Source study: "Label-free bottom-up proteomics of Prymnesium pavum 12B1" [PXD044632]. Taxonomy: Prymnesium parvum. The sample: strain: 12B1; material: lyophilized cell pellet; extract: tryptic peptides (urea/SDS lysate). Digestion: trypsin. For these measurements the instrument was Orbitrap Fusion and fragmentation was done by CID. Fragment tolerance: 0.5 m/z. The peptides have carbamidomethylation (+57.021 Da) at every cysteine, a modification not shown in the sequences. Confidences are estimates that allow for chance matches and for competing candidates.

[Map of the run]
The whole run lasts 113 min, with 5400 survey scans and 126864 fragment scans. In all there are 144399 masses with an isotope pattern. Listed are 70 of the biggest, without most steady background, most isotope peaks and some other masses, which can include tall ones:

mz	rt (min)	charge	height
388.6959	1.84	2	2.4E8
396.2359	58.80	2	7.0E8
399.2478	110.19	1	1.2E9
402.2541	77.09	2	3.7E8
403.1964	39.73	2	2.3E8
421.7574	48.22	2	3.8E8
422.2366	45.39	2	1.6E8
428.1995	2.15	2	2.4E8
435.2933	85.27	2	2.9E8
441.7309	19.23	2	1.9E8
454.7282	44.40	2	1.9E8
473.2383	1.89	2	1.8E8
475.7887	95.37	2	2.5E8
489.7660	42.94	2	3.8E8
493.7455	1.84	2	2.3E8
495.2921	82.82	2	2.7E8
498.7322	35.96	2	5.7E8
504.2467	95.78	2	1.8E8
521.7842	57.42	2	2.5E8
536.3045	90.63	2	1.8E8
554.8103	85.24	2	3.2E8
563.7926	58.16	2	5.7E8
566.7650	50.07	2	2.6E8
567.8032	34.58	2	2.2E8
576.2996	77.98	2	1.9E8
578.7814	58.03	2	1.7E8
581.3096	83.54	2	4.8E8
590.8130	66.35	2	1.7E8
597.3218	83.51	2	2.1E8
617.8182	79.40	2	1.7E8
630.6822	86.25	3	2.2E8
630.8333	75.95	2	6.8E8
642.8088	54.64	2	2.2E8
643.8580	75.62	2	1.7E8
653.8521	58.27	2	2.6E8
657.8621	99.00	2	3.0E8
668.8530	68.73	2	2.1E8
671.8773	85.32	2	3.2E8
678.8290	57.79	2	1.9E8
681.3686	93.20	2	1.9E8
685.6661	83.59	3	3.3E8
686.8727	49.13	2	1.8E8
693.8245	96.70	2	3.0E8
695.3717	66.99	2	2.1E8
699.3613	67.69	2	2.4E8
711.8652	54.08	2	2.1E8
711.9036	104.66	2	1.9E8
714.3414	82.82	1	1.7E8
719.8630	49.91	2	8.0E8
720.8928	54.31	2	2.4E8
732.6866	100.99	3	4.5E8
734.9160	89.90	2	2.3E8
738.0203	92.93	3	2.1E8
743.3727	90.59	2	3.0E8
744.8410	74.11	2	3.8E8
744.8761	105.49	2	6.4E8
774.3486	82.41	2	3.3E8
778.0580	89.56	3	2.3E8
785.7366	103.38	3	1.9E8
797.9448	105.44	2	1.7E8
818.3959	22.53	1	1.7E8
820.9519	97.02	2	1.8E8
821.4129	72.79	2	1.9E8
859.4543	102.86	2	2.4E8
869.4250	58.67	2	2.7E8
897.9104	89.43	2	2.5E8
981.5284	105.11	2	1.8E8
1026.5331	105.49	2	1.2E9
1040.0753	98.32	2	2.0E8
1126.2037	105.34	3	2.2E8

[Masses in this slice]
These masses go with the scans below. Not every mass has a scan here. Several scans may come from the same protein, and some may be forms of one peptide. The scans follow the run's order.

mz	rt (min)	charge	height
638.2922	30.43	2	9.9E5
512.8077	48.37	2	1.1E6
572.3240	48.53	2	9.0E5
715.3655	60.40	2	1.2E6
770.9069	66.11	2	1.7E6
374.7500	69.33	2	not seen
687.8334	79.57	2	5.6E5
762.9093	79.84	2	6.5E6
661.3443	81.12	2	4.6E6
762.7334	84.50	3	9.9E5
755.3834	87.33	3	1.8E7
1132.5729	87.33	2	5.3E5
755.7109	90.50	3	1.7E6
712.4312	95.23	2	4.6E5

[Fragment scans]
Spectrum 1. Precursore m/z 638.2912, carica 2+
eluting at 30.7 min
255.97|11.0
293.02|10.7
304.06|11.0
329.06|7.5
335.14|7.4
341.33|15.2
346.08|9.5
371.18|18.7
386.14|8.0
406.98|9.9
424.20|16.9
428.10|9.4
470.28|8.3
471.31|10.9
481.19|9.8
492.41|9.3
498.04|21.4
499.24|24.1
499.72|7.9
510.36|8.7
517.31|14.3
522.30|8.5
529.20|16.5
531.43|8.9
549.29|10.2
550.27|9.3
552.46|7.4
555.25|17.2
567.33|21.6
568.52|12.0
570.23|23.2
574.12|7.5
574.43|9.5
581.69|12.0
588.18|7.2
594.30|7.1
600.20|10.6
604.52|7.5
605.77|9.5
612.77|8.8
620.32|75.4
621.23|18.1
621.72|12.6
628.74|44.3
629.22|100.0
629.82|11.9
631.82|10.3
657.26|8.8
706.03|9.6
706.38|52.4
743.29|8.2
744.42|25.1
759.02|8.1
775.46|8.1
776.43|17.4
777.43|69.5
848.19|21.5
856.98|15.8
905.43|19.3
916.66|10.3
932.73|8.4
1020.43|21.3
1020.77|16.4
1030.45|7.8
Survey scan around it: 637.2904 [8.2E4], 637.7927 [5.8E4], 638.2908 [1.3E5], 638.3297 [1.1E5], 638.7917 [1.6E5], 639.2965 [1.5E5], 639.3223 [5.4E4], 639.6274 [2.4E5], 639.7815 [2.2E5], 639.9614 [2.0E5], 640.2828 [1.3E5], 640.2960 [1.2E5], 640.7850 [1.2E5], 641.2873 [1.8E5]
Sequence: AAIDGAASDEEAR (very high)
Peak labels:
- b4, 371.18
- b5, 428.10
- b6-18, 481.19
- b6, 499.24
- b7-18, 552.46
- y11^2+, 567.33
- b7, 570.23
- precursor-18^2+, 629.22
- b8, 657.26
- y6, 706.38
- y7, 777.43
- y8, 848.19
- y9, 905.43
- y10, 1020.43
- b11, 1030.45

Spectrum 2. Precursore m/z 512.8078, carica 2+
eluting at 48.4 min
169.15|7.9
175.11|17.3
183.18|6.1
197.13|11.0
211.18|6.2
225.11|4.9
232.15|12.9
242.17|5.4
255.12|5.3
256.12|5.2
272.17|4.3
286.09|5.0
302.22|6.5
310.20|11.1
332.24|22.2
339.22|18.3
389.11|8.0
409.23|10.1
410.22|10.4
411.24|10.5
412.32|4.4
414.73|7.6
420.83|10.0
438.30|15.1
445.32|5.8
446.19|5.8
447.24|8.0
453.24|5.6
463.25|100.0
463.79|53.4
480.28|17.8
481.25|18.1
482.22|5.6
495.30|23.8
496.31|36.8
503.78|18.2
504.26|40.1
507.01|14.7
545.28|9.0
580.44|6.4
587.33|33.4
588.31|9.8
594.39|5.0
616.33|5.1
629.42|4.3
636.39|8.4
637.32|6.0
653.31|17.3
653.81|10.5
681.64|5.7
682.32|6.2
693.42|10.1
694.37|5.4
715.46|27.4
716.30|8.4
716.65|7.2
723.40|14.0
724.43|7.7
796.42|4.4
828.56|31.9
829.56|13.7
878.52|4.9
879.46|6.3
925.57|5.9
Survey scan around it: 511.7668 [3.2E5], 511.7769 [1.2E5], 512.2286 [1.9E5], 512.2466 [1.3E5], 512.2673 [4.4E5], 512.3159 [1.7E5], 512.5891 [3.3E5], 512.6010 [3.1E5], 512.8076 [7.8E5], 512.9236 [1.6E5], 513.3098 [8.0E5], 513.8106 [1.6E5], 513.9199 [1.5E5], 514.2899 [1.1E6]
Sequence: VPLQAAIGQK (very high)
Peak labels:
- a2, 169.15
- b2, 197.13
- b3, 310.20
- y3, 332.24
- a4, 410.22
- y8^2+, 414.73
- b4, 438.30
- y4, 445.32
- y9^2+, 463.25
- precursor-18^2+, 504.26
- b6, 580.44
- y6, 587.33
- y6 M+1, 588.31
- b7, 693.42
- b7 M+1, 694.37
- y7, 715.46
- y7 M+1, 716.30
- y8, 828.56
- y8 M+1, 829.56
- b9, 878.52
- y9, 925.57

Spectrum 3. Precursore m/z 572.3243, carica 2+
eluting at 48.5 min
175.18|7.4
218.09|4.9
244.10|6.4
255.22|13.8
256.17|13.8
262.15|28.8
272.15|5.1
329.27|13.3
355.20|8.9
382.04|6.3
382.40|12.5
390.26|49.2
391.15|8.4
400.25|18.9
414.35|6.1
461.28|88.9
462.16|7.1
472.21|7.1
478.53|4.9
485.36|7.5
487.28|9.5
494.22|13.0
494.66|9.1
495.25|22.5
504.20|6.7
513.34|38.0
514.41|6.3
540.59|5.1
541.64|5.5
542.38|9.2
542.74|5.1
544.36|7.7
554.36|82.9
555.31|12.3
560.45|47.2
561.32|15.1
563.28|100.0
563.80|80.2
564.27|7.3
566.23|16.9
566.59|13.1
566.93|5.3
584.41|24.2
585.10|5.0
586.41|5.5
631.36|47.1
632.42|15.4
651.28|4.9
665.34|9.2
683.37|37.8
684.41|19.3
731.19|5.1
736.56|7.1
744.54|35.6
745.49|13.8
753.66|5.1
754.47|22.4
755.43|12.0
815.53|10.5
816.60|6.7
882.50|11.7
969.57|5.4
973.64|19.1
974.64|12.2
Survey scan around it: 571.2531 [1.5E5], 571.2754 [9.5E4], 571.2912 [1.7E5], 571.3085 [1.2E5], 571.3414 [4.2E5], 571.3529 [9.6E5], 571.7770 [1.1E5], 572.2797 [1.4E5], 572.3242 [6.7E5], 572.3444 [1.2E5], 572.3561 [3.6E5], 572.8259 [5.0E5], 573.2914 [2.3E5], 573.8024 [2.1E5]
Sequence: AVGTALAVAQSR (very high)
Peak labels:
- y1, 175.18
- y2-18, 244.10
- y2, 262.15
- b4, 329.27
- y3, 390.26
- y3 M+1, 391.15
- b5, 400.25
- y4, 461.28
- y4 M+1, 462.16
- a6, 485.36
- y10^2+, 487.28
- b6-18, 495.25
- b6, 513.34
- b6 M+1, 514.41
- y5-18, 542.38
- y5, 560.45
- y5 M+1, 561.32
- precursor-18^2+, 563.28
- b7, 584.41
- y6, 631.36
- y6 M+1, 632.42
- b8-18, 665.34
- b8, 683.37
- b8 M+1, 684.41
- b9-18, 736.56
- y7, 744.54
- y7 M+1, 745.49
- b9, 754.47
- b9 M+1, 755.43
- y8, 815.53
- y8 M+1, 816.60
- b10, 882.50
- b11, 969.57
- y10, 973.64
- y10 M+1, 974.64

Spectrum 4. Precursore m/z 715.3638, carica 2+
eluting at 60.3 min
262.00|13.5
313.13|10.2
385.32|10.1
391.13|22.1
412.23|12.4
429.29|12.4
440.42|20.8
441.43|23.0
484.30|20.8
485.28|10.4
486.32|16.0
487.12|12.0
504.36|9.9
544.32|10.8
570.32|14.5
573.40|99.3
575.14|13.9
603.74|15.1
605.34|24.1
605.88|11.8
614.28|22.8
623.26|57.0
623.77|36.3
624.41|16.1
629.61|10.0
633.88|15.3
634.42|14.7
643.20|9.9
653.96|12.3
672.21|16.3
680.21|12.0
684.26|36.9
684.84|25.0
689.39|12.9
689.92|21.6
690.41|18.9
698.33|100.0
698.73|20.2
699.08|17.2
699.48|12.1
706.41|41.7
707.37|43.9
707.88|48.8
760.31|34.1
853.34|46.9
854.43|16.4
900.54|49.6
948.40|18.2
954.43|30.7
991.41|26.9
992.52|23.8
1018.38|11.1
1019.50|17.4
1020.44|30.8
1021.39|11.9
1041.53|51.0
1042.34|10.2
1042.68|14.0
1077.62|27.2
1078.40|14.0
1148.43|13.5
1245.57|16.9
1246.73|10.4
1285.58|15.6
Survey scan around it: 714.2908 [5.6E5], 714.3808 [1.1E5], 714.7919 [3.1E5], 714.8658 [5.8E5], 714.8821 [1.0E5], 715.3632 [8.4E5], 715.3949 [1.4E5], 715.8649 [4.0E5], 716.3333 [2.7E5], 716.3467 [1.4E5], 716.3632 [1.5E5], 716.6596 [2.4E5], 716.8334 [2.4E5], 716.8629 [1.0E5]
Sequence: not identified

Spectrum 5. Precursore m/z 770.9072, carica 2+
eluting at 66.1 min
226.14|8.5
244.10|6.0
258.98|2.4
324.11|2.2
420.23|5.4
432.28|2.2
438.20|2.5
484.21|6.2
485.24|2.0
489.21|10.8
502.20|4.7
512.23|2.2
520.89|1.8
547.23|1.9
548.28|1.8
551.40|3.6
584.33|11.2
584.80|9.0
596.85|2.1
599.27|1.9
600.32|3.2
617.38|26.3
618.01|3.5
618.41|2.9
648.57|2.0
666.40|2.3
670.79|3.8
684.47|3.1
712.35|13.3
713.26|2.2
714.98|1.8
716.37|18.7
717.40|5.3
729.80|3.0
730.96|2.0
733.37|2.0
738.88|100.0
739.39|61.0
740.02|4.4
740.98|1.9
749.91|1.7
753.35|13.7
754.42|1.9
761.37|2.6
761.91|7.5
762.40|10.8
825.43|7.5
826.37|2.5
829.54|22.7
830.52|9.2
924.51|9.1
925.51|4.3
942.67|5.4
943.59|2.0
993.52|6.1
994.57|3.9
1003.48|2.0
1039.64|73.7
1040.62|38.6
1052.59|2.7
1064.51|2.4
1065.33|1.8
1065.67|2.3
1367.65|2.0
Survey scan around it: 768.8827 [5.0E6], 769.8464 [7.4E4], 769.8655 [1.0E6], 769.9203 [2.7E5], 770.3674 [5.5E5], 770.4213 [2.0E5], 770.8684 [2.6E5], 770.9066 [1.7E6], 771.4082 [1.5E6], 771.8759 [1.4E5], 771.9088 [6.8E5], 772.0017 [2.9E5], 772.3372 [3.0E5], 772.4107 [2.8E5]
Sequence: (pyro)-QM(ox)DKPILVQGGSLR (very high)
Peak labels:
- b2, 258.98
- y4, 432.28
- b4-18, 484.21
- y5, 489.21
- b4, 502.20
- y11^2+, 584.33
- y6-17, 600.32
- y6, 617.38
- b6, 712.35
- b6 M+1, 713.26
- y7, 716.37
- y7 M+1, 717.40
- precursor-18^2+, 761.91
- b7, 825.43
- b7 M+1, 826.37
- y8, 829.54
- y8 M+1, 830.52
- b8, 924.51
- y9, 942.67
- y9 M+1, 943.59
- y10, 1039.64
- y10 M+1, 1040.62
- b9, 1052.59

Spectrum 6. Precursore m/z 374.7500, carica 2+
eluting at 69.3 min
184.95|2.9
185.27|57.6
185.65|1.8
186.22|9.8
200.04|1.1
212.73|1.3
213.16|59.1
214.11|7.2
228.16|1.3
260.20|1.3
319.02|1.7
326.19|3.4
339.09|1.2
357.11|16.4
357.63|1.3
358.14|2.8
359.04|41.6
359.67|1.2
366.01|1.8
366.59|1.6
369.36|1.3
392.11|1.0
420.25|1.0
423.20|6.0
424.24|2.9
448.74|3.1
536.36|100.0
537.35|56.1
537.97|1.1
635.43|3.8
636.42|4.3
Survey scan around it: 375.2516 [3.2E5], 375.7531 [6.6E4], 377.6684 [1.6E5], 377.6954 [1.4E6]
Sequence: unassigned

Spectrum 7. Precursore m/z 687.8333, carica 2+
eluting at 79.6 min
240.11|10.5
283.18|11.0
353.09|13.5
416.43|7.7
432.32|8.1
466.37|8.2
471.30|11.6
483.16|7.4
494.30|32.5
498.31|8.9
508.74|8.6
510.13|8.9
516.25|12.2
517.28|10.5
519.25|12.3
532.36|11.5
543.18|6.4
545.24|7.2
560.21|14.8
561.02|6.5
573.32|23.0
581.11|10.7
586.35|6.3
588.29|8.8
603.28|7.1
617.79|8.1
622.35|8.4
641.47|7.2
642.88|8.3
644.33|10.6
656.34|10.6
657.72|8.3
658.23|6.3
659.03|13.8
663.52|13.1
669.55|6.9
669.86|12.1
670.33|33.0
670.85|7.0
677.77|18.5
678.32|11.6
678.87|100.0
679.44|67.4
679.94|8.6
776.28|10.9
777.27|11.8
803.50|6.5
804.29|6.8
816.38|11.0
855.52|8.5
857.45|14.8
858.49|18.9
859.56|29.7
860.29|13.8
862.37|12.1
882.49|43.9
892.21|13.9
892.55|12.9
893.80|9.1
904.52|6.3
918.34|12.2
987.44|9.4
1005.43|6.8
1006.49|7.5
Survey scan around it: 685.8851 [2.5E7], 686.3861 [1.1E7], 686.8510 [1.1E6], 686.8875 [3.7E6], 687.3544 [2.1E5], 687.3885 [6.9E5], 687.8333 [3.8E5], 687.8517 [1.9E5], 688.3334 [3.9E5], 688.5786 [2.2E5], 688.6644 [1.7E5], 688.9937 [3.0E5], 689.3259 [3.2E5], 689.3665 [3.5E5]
Sequence: QQLLDNMDLER (very high)
Peak labels:
- b2-17, 240.11
- b3-17, 353.09
- b4-17, 466.37
- b4, 483.16
- y8-18^2+, 494.30
- y4, 532.36
- y5, 663.52
- precursor-18^2+, 678.87
- y6, 777.27
- y7, 892.55
- y8-18, 987.44
- y8, 1005.43

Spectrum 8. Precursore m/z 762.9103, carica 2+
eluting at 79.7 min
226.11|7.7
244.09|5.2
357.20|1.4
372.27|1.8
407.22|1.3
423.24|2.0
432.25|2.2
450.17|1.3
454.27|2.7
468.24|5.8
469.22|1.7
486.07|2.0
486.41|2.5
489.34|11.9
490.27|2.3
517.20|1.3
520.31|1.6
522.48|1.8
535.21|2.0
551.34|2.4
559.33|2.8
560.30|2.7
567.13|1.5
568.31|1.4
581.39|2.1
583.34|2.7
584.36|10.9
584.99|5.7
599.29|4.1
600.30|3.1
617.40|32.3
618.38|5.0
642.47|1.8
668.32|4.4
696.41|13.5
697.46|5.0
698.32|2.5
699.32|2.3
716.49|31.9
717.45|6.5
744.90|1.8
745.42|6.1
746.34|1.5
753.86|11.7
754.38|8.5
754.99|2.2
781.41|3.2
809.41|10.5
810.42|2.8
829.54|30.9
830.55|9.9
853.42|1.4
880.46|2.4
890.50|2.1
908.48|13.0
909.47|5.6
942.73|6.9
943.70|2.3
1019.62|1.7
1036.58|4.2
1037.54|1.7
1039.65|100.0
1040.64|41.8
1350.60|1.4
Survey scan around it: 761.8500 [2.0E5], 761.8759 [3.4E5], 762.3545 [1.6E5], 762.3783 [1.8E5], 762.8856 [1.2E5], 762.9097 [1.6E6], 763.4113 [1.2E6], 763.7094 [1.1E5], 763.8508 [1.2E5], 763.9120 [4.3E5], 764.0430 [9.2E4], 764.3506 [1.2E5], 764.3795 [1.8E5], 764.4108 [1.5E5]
Compared with scan 5, the neutral mass is about 15.99 Da lighter. Shared peaks include that scan's y4, y5, y6, y7, y8, y9, y10 and y11^2+. Shifted by that mass: that scan's b6 to 696.41, b7 to 809.41, b8 to 908.48, b9 to 1036.58.
Sequence: (pyro)-QMDKPILVQGGSLR (very high)
Peak labels:
- b2-17, 226.11
- y4, 432.25
- b4-18, 468.24
- y5, 489.34
- y5 M+1, 490.27
- b5, 583.34
- y11^2+, 584.36
- y6-18, 599.29
- y6, 617.40
- y6 M+1, 618.38
- a6, 668.32
- b6, 696.41
- b6 M+1, 697.46
- y7, 716.49
- y7 M+1, 717.45
- precursor-18^2+, 753.86
- a7, 781.41
- b7, 809.41
- b7 M+1, 810.42
- y8, 829.54
- y8 M+1, 830.55
- a8, 880.46
- b8-18, 890.50
- b8, 908.48
- b8 M+1, 909.47
- y9, 942.73
- y9 M+1, 943.70
- b9-17, 1019.62
- b9, 1036.58
- b9 M+1, 1037.54
- y10, 1039.65
- y10 M+1, 1040.64

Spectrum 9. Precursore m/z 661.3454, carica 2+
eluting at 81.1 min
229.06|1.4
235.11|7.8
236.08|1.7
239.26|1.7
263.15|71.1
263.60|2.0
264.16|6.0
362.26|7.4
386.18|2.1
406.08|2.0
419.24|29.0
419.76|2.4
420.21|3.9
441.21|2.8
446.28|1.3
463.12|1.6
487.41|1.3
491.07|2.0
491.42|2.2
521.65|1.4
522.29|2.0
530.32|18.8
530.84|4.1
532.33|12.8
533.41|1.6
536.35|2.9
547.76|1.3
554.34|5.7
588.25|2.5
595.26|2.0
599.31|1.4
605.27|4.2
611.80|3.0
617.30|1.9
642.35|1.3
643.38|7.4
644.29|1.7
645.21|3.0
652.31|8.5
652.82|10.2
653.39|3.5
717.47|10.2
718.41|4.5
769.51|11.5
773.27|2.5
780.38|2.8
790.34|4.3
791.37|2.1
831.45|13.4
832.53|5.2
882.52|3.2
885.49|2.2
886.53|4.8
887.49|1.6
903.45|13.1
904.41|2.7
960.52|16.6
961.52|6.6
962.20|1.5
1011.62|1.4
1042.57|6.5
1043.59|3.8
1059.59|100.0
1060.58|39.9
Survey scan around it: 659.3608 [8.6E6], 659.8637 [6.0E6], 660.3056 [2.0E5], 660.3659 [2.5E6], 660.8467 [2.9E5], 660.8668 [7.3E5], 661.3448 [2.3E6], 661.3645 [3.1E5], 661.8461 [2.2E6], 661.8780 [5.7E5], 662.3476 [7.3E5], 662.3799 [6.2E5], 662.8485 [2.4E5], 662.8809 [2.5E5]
Sequence: VYVENGQLRPF (very high)
Peak labels:
- a2, 235.11
- y2 or b2, 263.15
- b3, 362.26
- y3, 419.24
- y9^2+ or b9^2+, 530.32
- y4, 532.33
- y4 M+1, 533.41
- b5-17, 588.25
- b5, 605.27
- y10^2+, 611.80
- y5-17, 643.38
- b6-17, 645.21
- precursor-18^2+, 652.31
- y6, 717.47
- y6 M+1, 718.41
- b7-17, 773.27
- b7, 790.34
- b7 M+1, 791.37
- y7, 831.45
- y7 M+1, 832.53
- b8-18, 885.49
- b8-17, 886.53
- b8-17 M+1, 887.49
- b8, 903.45
- b8 M+1, 904.41
- y8, 960.52
- y8 M+1, 961.52
- y9, 1059.59
- y9 M+1, 1060.58

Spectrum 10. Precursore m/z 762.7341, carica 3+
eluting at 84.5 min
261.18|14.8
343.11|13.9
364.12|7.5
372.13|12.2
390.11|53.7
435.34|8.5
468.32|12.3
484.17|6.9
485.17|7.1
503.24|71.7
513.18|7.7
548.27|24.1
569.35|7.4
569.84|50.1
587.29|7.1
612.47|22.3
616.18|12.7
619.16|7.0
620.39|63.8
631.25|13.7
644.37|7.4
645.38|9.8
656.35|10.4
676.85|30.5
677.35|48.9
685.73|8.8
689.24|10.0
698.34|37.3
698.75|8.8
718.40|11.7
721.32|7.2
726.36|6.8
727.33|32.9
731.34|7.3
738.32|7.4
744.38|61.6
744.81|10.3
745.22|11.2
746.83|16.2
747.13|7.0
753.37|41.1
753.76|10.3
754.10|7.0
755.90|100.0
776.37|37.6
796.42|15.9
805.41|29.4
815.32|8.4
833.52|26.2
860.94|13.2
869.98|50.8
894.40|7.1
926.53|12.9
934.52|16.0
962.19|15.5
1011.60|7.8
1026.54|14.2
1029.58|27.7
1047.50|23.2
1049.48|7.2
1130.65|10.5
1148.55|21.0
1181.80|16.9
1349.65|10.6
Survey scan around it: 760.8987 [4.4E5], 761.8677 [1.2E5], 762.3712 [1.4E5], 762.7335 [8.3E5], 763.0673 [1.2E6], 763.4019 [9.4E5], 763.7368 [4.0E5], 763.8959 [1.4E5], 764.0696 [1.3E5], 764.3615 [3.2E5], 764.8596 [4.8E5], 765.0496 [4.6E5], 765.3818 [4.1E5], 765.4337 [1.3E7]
Sequence: AYEALEVGTLTPGAEKPAEALR (very high)
Peak labels:
- b3, 364.12
- b5, 548.27
- y11^2+, 569.84
- y12^2+, 620.39
- y6, 656.35
- y13^2+, 676.85
- b6, 677.35
- y14-18^2+, 718.40
- y14^2+, 727.33
- y15-18^2+, 747.13
- y15^2+, 755.90
- b7, 776.37
- y16-18^2+, 796.42
- y16^2+ or a8, 805.41
- b8, 833.52
- y17-18^2+, 860.94
- y17^2+, 869.98
- y18^2+, 926.53
- b9, 934.52
- y19^2+, 962.19
- y20^2+, 1026.54
- b10-18, 1029.58
- b10, 1047.50
- b11, 1148.55

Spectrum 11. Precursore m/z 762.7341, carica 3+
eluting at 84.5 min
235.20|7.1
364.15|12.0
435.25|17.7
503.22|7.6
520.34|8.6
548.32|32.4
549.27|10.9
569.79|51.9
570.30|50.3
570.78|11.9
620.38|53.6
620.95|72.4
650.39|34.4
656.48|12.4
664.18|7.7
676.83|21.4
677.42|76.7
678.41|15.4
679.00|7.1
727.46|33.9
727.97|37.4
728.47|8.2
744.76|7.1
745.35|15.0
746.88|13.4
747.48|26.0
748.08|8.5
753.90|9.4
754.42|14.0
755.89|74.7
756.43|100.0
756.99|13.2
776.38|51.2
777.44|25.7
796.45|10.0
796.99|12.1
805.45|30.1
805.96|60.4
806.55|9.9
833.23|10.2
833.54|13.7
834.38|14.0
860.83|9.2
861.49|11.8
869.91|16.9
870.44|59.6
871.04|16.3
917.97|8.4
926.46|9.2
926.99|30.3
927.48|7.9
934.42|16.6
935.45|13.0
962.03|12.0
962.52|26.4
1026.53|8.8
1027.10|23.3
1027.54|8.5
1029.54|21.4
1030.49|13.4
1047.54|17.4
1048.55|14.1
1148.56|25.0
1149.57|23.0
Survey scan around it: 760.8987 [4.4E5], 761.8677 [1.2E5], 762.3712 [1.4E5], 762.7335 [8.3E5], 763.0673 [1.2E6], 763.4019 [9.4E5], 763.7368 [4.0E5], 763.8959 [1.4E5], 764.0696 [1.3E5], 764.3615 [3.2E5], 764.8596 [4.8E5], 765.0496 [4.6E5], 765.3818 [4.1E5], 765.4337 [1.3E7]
Same precursor as scan 10 and at about the same time. Recurring here: that scan's y12^2+, y13^2+, y14^2+, y15^2+, y17^2+, y18^2+, y19^2+ and y20^2+.
Sequence: AYEALEVGTLTPGAEKPAEALR (very high)
Peak labels:
- b2, 235.20
- b3, 364.15
- b4, 435.25
- a5, 520.34
- b5, 548.32
- b5 M+1, 549.27
- y11^2+, 569.79
- y12^2+, 620.38
- y6, 656.48
- y13^2+, 676.83
- y14^2+, 727.46
- y15^2+, 755.89
- b7, 776.38
- b7 M+1, 777.44
- y16^2+, 805.45
- b8, 833.54
- y17^2+, 870.44
- y18^2+, 926.99
- b9, 934.42
- y19^2+, 962.52
- y20^2+, 1026.53
- b10-18, 1029.54
- b10-18 M+1, 1030.49
- b10, 1047.54
- b10 M+1, 1048.55
- b11, 1148.56
- b11 M+1, 1149.57

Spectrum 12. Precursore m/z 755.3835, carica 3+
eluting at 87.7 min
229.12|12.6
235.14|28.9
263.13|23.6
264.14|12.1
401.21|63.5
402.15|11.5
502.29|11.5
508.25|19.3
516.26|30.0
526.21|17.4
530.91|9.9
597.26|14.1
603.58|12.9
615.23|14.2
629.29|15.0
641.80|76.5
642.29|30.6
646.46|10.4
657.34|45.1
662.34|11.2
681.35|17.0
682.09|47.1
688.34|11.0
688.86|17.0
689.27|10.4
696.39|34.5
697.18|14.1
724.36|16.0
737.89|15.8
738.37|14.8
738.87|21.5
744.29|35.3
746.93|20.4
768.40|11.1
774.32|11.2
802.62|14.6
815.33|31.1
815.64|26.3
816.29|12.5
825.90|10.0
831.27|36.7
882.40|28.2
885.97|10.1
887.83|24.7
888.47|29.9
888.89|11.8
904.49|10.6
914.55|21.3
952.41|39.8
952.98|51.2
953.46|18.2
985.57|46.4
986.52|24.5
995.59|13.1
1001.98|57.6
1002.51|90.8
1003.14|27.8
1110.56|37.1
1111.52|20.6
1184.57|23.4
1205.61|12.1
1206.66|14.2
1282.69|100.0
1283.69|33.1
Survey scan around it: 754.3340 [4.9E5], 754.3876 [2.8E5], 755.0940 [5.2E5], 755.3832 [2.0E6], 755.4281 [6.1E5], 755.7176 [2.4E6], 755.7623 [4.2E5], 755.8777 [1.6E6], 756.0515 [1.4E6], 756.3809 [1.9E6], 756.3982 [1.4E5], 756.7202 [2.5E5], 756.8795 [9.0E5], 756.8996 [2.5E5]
Sequence: VYVENGQLRPFSCVIETPR (very high)
Peak labels:
- a2, 235.14
- b2, 263.13
- y4, 502.29
- y5-18, 597.26
- y10^2+, 603.58
- y5, 615.23
- b6, 662.34
- y11^2+, 681.35
- y12^2+, 737.89
- b14^2+, 825.90
- b15^2+, 882.40
- y15^2+, 887.83
- y16^2+, 952.41
- y17^2+, 1001.98
- y10, 1205.61

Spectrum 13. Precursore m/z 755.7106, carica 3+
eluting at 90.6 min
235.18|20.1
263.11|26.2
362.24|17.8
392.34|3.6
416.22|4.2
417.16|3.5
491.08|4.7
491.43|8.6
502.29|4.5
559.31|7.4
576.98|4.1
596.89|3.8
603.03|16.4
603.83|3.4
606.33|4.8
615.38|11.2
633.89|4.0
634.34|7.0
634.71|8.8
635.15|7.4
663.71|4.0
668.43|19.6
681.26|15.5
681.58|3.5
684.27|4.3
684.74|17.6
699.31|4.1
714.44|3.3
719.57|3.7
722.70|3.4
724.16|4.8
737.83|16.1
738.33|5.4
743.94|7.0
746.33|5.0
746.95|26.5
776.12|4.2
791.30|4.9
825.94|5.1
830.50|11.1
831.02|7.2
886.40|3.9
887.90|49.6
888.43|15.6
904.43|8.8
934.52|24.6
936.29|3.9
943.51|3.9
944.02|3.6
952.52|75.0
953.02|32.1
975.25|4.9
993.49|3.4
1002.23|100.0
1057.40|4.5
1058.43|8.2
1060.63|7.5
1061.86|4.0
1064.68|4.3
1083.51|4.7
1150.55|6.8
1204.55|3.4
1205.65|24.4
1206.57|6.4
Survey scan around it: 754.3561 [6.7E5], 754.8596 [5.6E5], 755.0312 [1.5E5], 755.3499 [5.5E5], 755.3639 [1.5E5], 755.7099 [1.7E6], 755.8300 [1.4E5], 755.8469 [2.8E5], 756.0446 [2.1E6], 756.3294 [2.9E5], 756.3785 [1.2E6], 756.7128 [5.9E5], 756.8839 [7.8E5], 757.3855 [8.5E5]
Compared with scan 12, this peptide measures about 0.98 Da heavier. Recurring here: that scan's y4, y5, y10, y11^2+, y12^2+, y15^2+, y16^2+ and y17^2+.
Sequence: VYVEN(deam)GQLRPFSCVIETPR (high)
Peak labels:
- a2, 235.18
- b2, 263.11
- b3, 362.24
- b4, 491.43
- y4, 502.29
- b5, 606.33
- y5, 615.38
- y17^3+, 668.43
- y11^2+, 681.26
- y6, 714.44
- y12^2+, 737.83
- b7, 791.30
- b14^2+, 825.94
- y14^2+, 830.50
- y15^2+, 887.90
- b8, 904.43
- y16^2+, 952.52
- y17^2+, 1002.23
- b9, 1060.63
- y18^2+, 1083.51
- y10, 1205.65
- y10 M+1, 1206.57

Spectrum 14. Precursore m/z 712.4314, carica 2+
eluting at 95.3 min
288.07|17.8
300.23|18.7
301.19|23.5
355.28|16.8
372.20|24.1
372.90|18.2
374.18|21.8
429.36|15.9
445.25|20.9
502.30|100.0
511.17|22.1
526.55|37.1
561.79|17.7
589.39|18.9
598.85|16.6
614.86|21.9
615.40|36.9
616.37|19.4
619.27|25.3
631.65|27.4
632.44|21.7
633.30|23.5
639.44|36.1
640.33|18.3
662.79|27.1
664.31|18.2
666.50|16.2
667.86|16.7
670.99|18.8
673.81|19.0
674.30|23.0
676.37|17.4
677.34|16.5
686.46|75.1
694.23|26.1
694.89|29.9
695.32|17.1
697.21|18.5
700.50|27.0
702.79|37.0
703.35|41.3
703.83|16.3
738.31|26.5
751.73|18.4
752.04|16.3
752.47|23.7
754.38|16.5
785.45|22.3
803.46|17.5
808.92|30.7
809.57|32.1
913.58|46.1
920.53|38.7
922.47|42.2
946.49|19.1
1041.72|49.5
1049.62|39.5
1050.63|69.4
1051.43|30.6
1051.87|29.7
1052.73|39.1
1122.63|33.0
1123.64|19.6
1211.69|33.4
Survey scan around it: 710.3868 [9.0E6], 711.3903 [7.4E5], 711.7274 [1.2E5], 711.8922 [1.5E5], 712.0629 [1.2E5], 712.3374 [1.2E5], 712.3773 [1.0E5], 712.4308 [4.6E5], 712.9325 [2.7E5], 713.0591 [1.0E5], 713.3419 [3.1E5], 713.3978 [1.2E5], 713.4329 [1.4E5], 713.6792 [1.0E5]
Sequence: VLGLQQVAIGALNK (very high)
Peak labels:
- a4, 355.28
- y3, 374.18
- y4, 445.25
- y5, 502.30
- y6, 615.40
- y6 M+1, 616.37
- b6, 639.44
- b6 M+1, 640.33
- y7, 686.46
- precursor-18^2+, 703.35
- y8, 785.45
- b8, 809.57
- y9, 913.58
- b9, 922.47
- y10, 1041.72
- b11, 1050.63
- y12, 1211.69

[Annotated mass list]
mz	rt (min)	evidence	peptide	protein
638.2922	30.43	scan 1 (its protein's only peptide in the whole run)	AAIDGAASDEEAR	glutathione synthase (A0AB34JI61) (rests on one peptide)
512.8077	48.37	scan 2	VPLQAAIGQK	Translation factor GUF1 homolog, mitochondrial (A0AB34JQ63)
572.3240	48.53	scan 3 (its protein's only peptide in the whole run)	AVGTALAVAQSR	Phosphoglycerate mutase (A0AB34IZ21) (rests on one peptide)
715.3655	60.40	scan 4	unassigned	-
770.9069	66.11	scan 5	(pyro)-QM(ox)DKPILVQGGSLR	Beta-mannosidase (A0AB34JNF7)
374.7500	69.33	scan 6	unassigned	-
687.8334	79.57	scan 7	QQLLDNMDLER	Translation factor GUF1 homolog, mitochondrial (A0AB34JQ63)
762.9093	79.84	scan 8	(pyro)-QMDKPILVQGGSLR	Beta-mannosidase (A0AB34JNF7)
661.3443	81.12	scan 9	VYVENGQLRPF	Beta-mannosidase (A0AB34JNF7)
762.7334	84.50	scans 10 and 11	AYEALEVGTLTPGAEKPAEALR	Translation factor GUF1 homolog, mitochondrial (A0AB34JQ63)
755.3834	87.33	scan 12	VYVENGQLRPFSCVIETPR	Beta-mannosidase (A0AB34JNF7)
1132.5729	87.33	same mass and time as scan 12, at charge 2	VYVENGQLRPFSCVIETPR	Beta-mannosidase (A0AB34JNF7)
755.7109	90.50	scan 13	VYVEN(deam)GQLRPFSCVIETPR	Beta-mannosidase (A0AB34JNF7)
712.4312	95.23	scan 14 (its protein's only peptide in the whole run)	VLGLQQVAIGALNK	VOC domain-containing protein (A0AB34ITE6) (rests on one peptide)

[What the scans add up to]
- Scans 2, 7, 10 and 11: 3 peptides of Translation factor GUF1 homolog, mitochondrial (AB1Y20_017696, A0AB34JQ63). These scans cover residues 84-94, 277-298 and 575-584 of its 645 residues.
- Scans 5, 8, 9, 12 and 13: 3 peptides of Beta-mannosidase (AB1Y20_017481, A0AB34JNF7). These scans cover residues 49-62 and 104-122 of its 272 residues.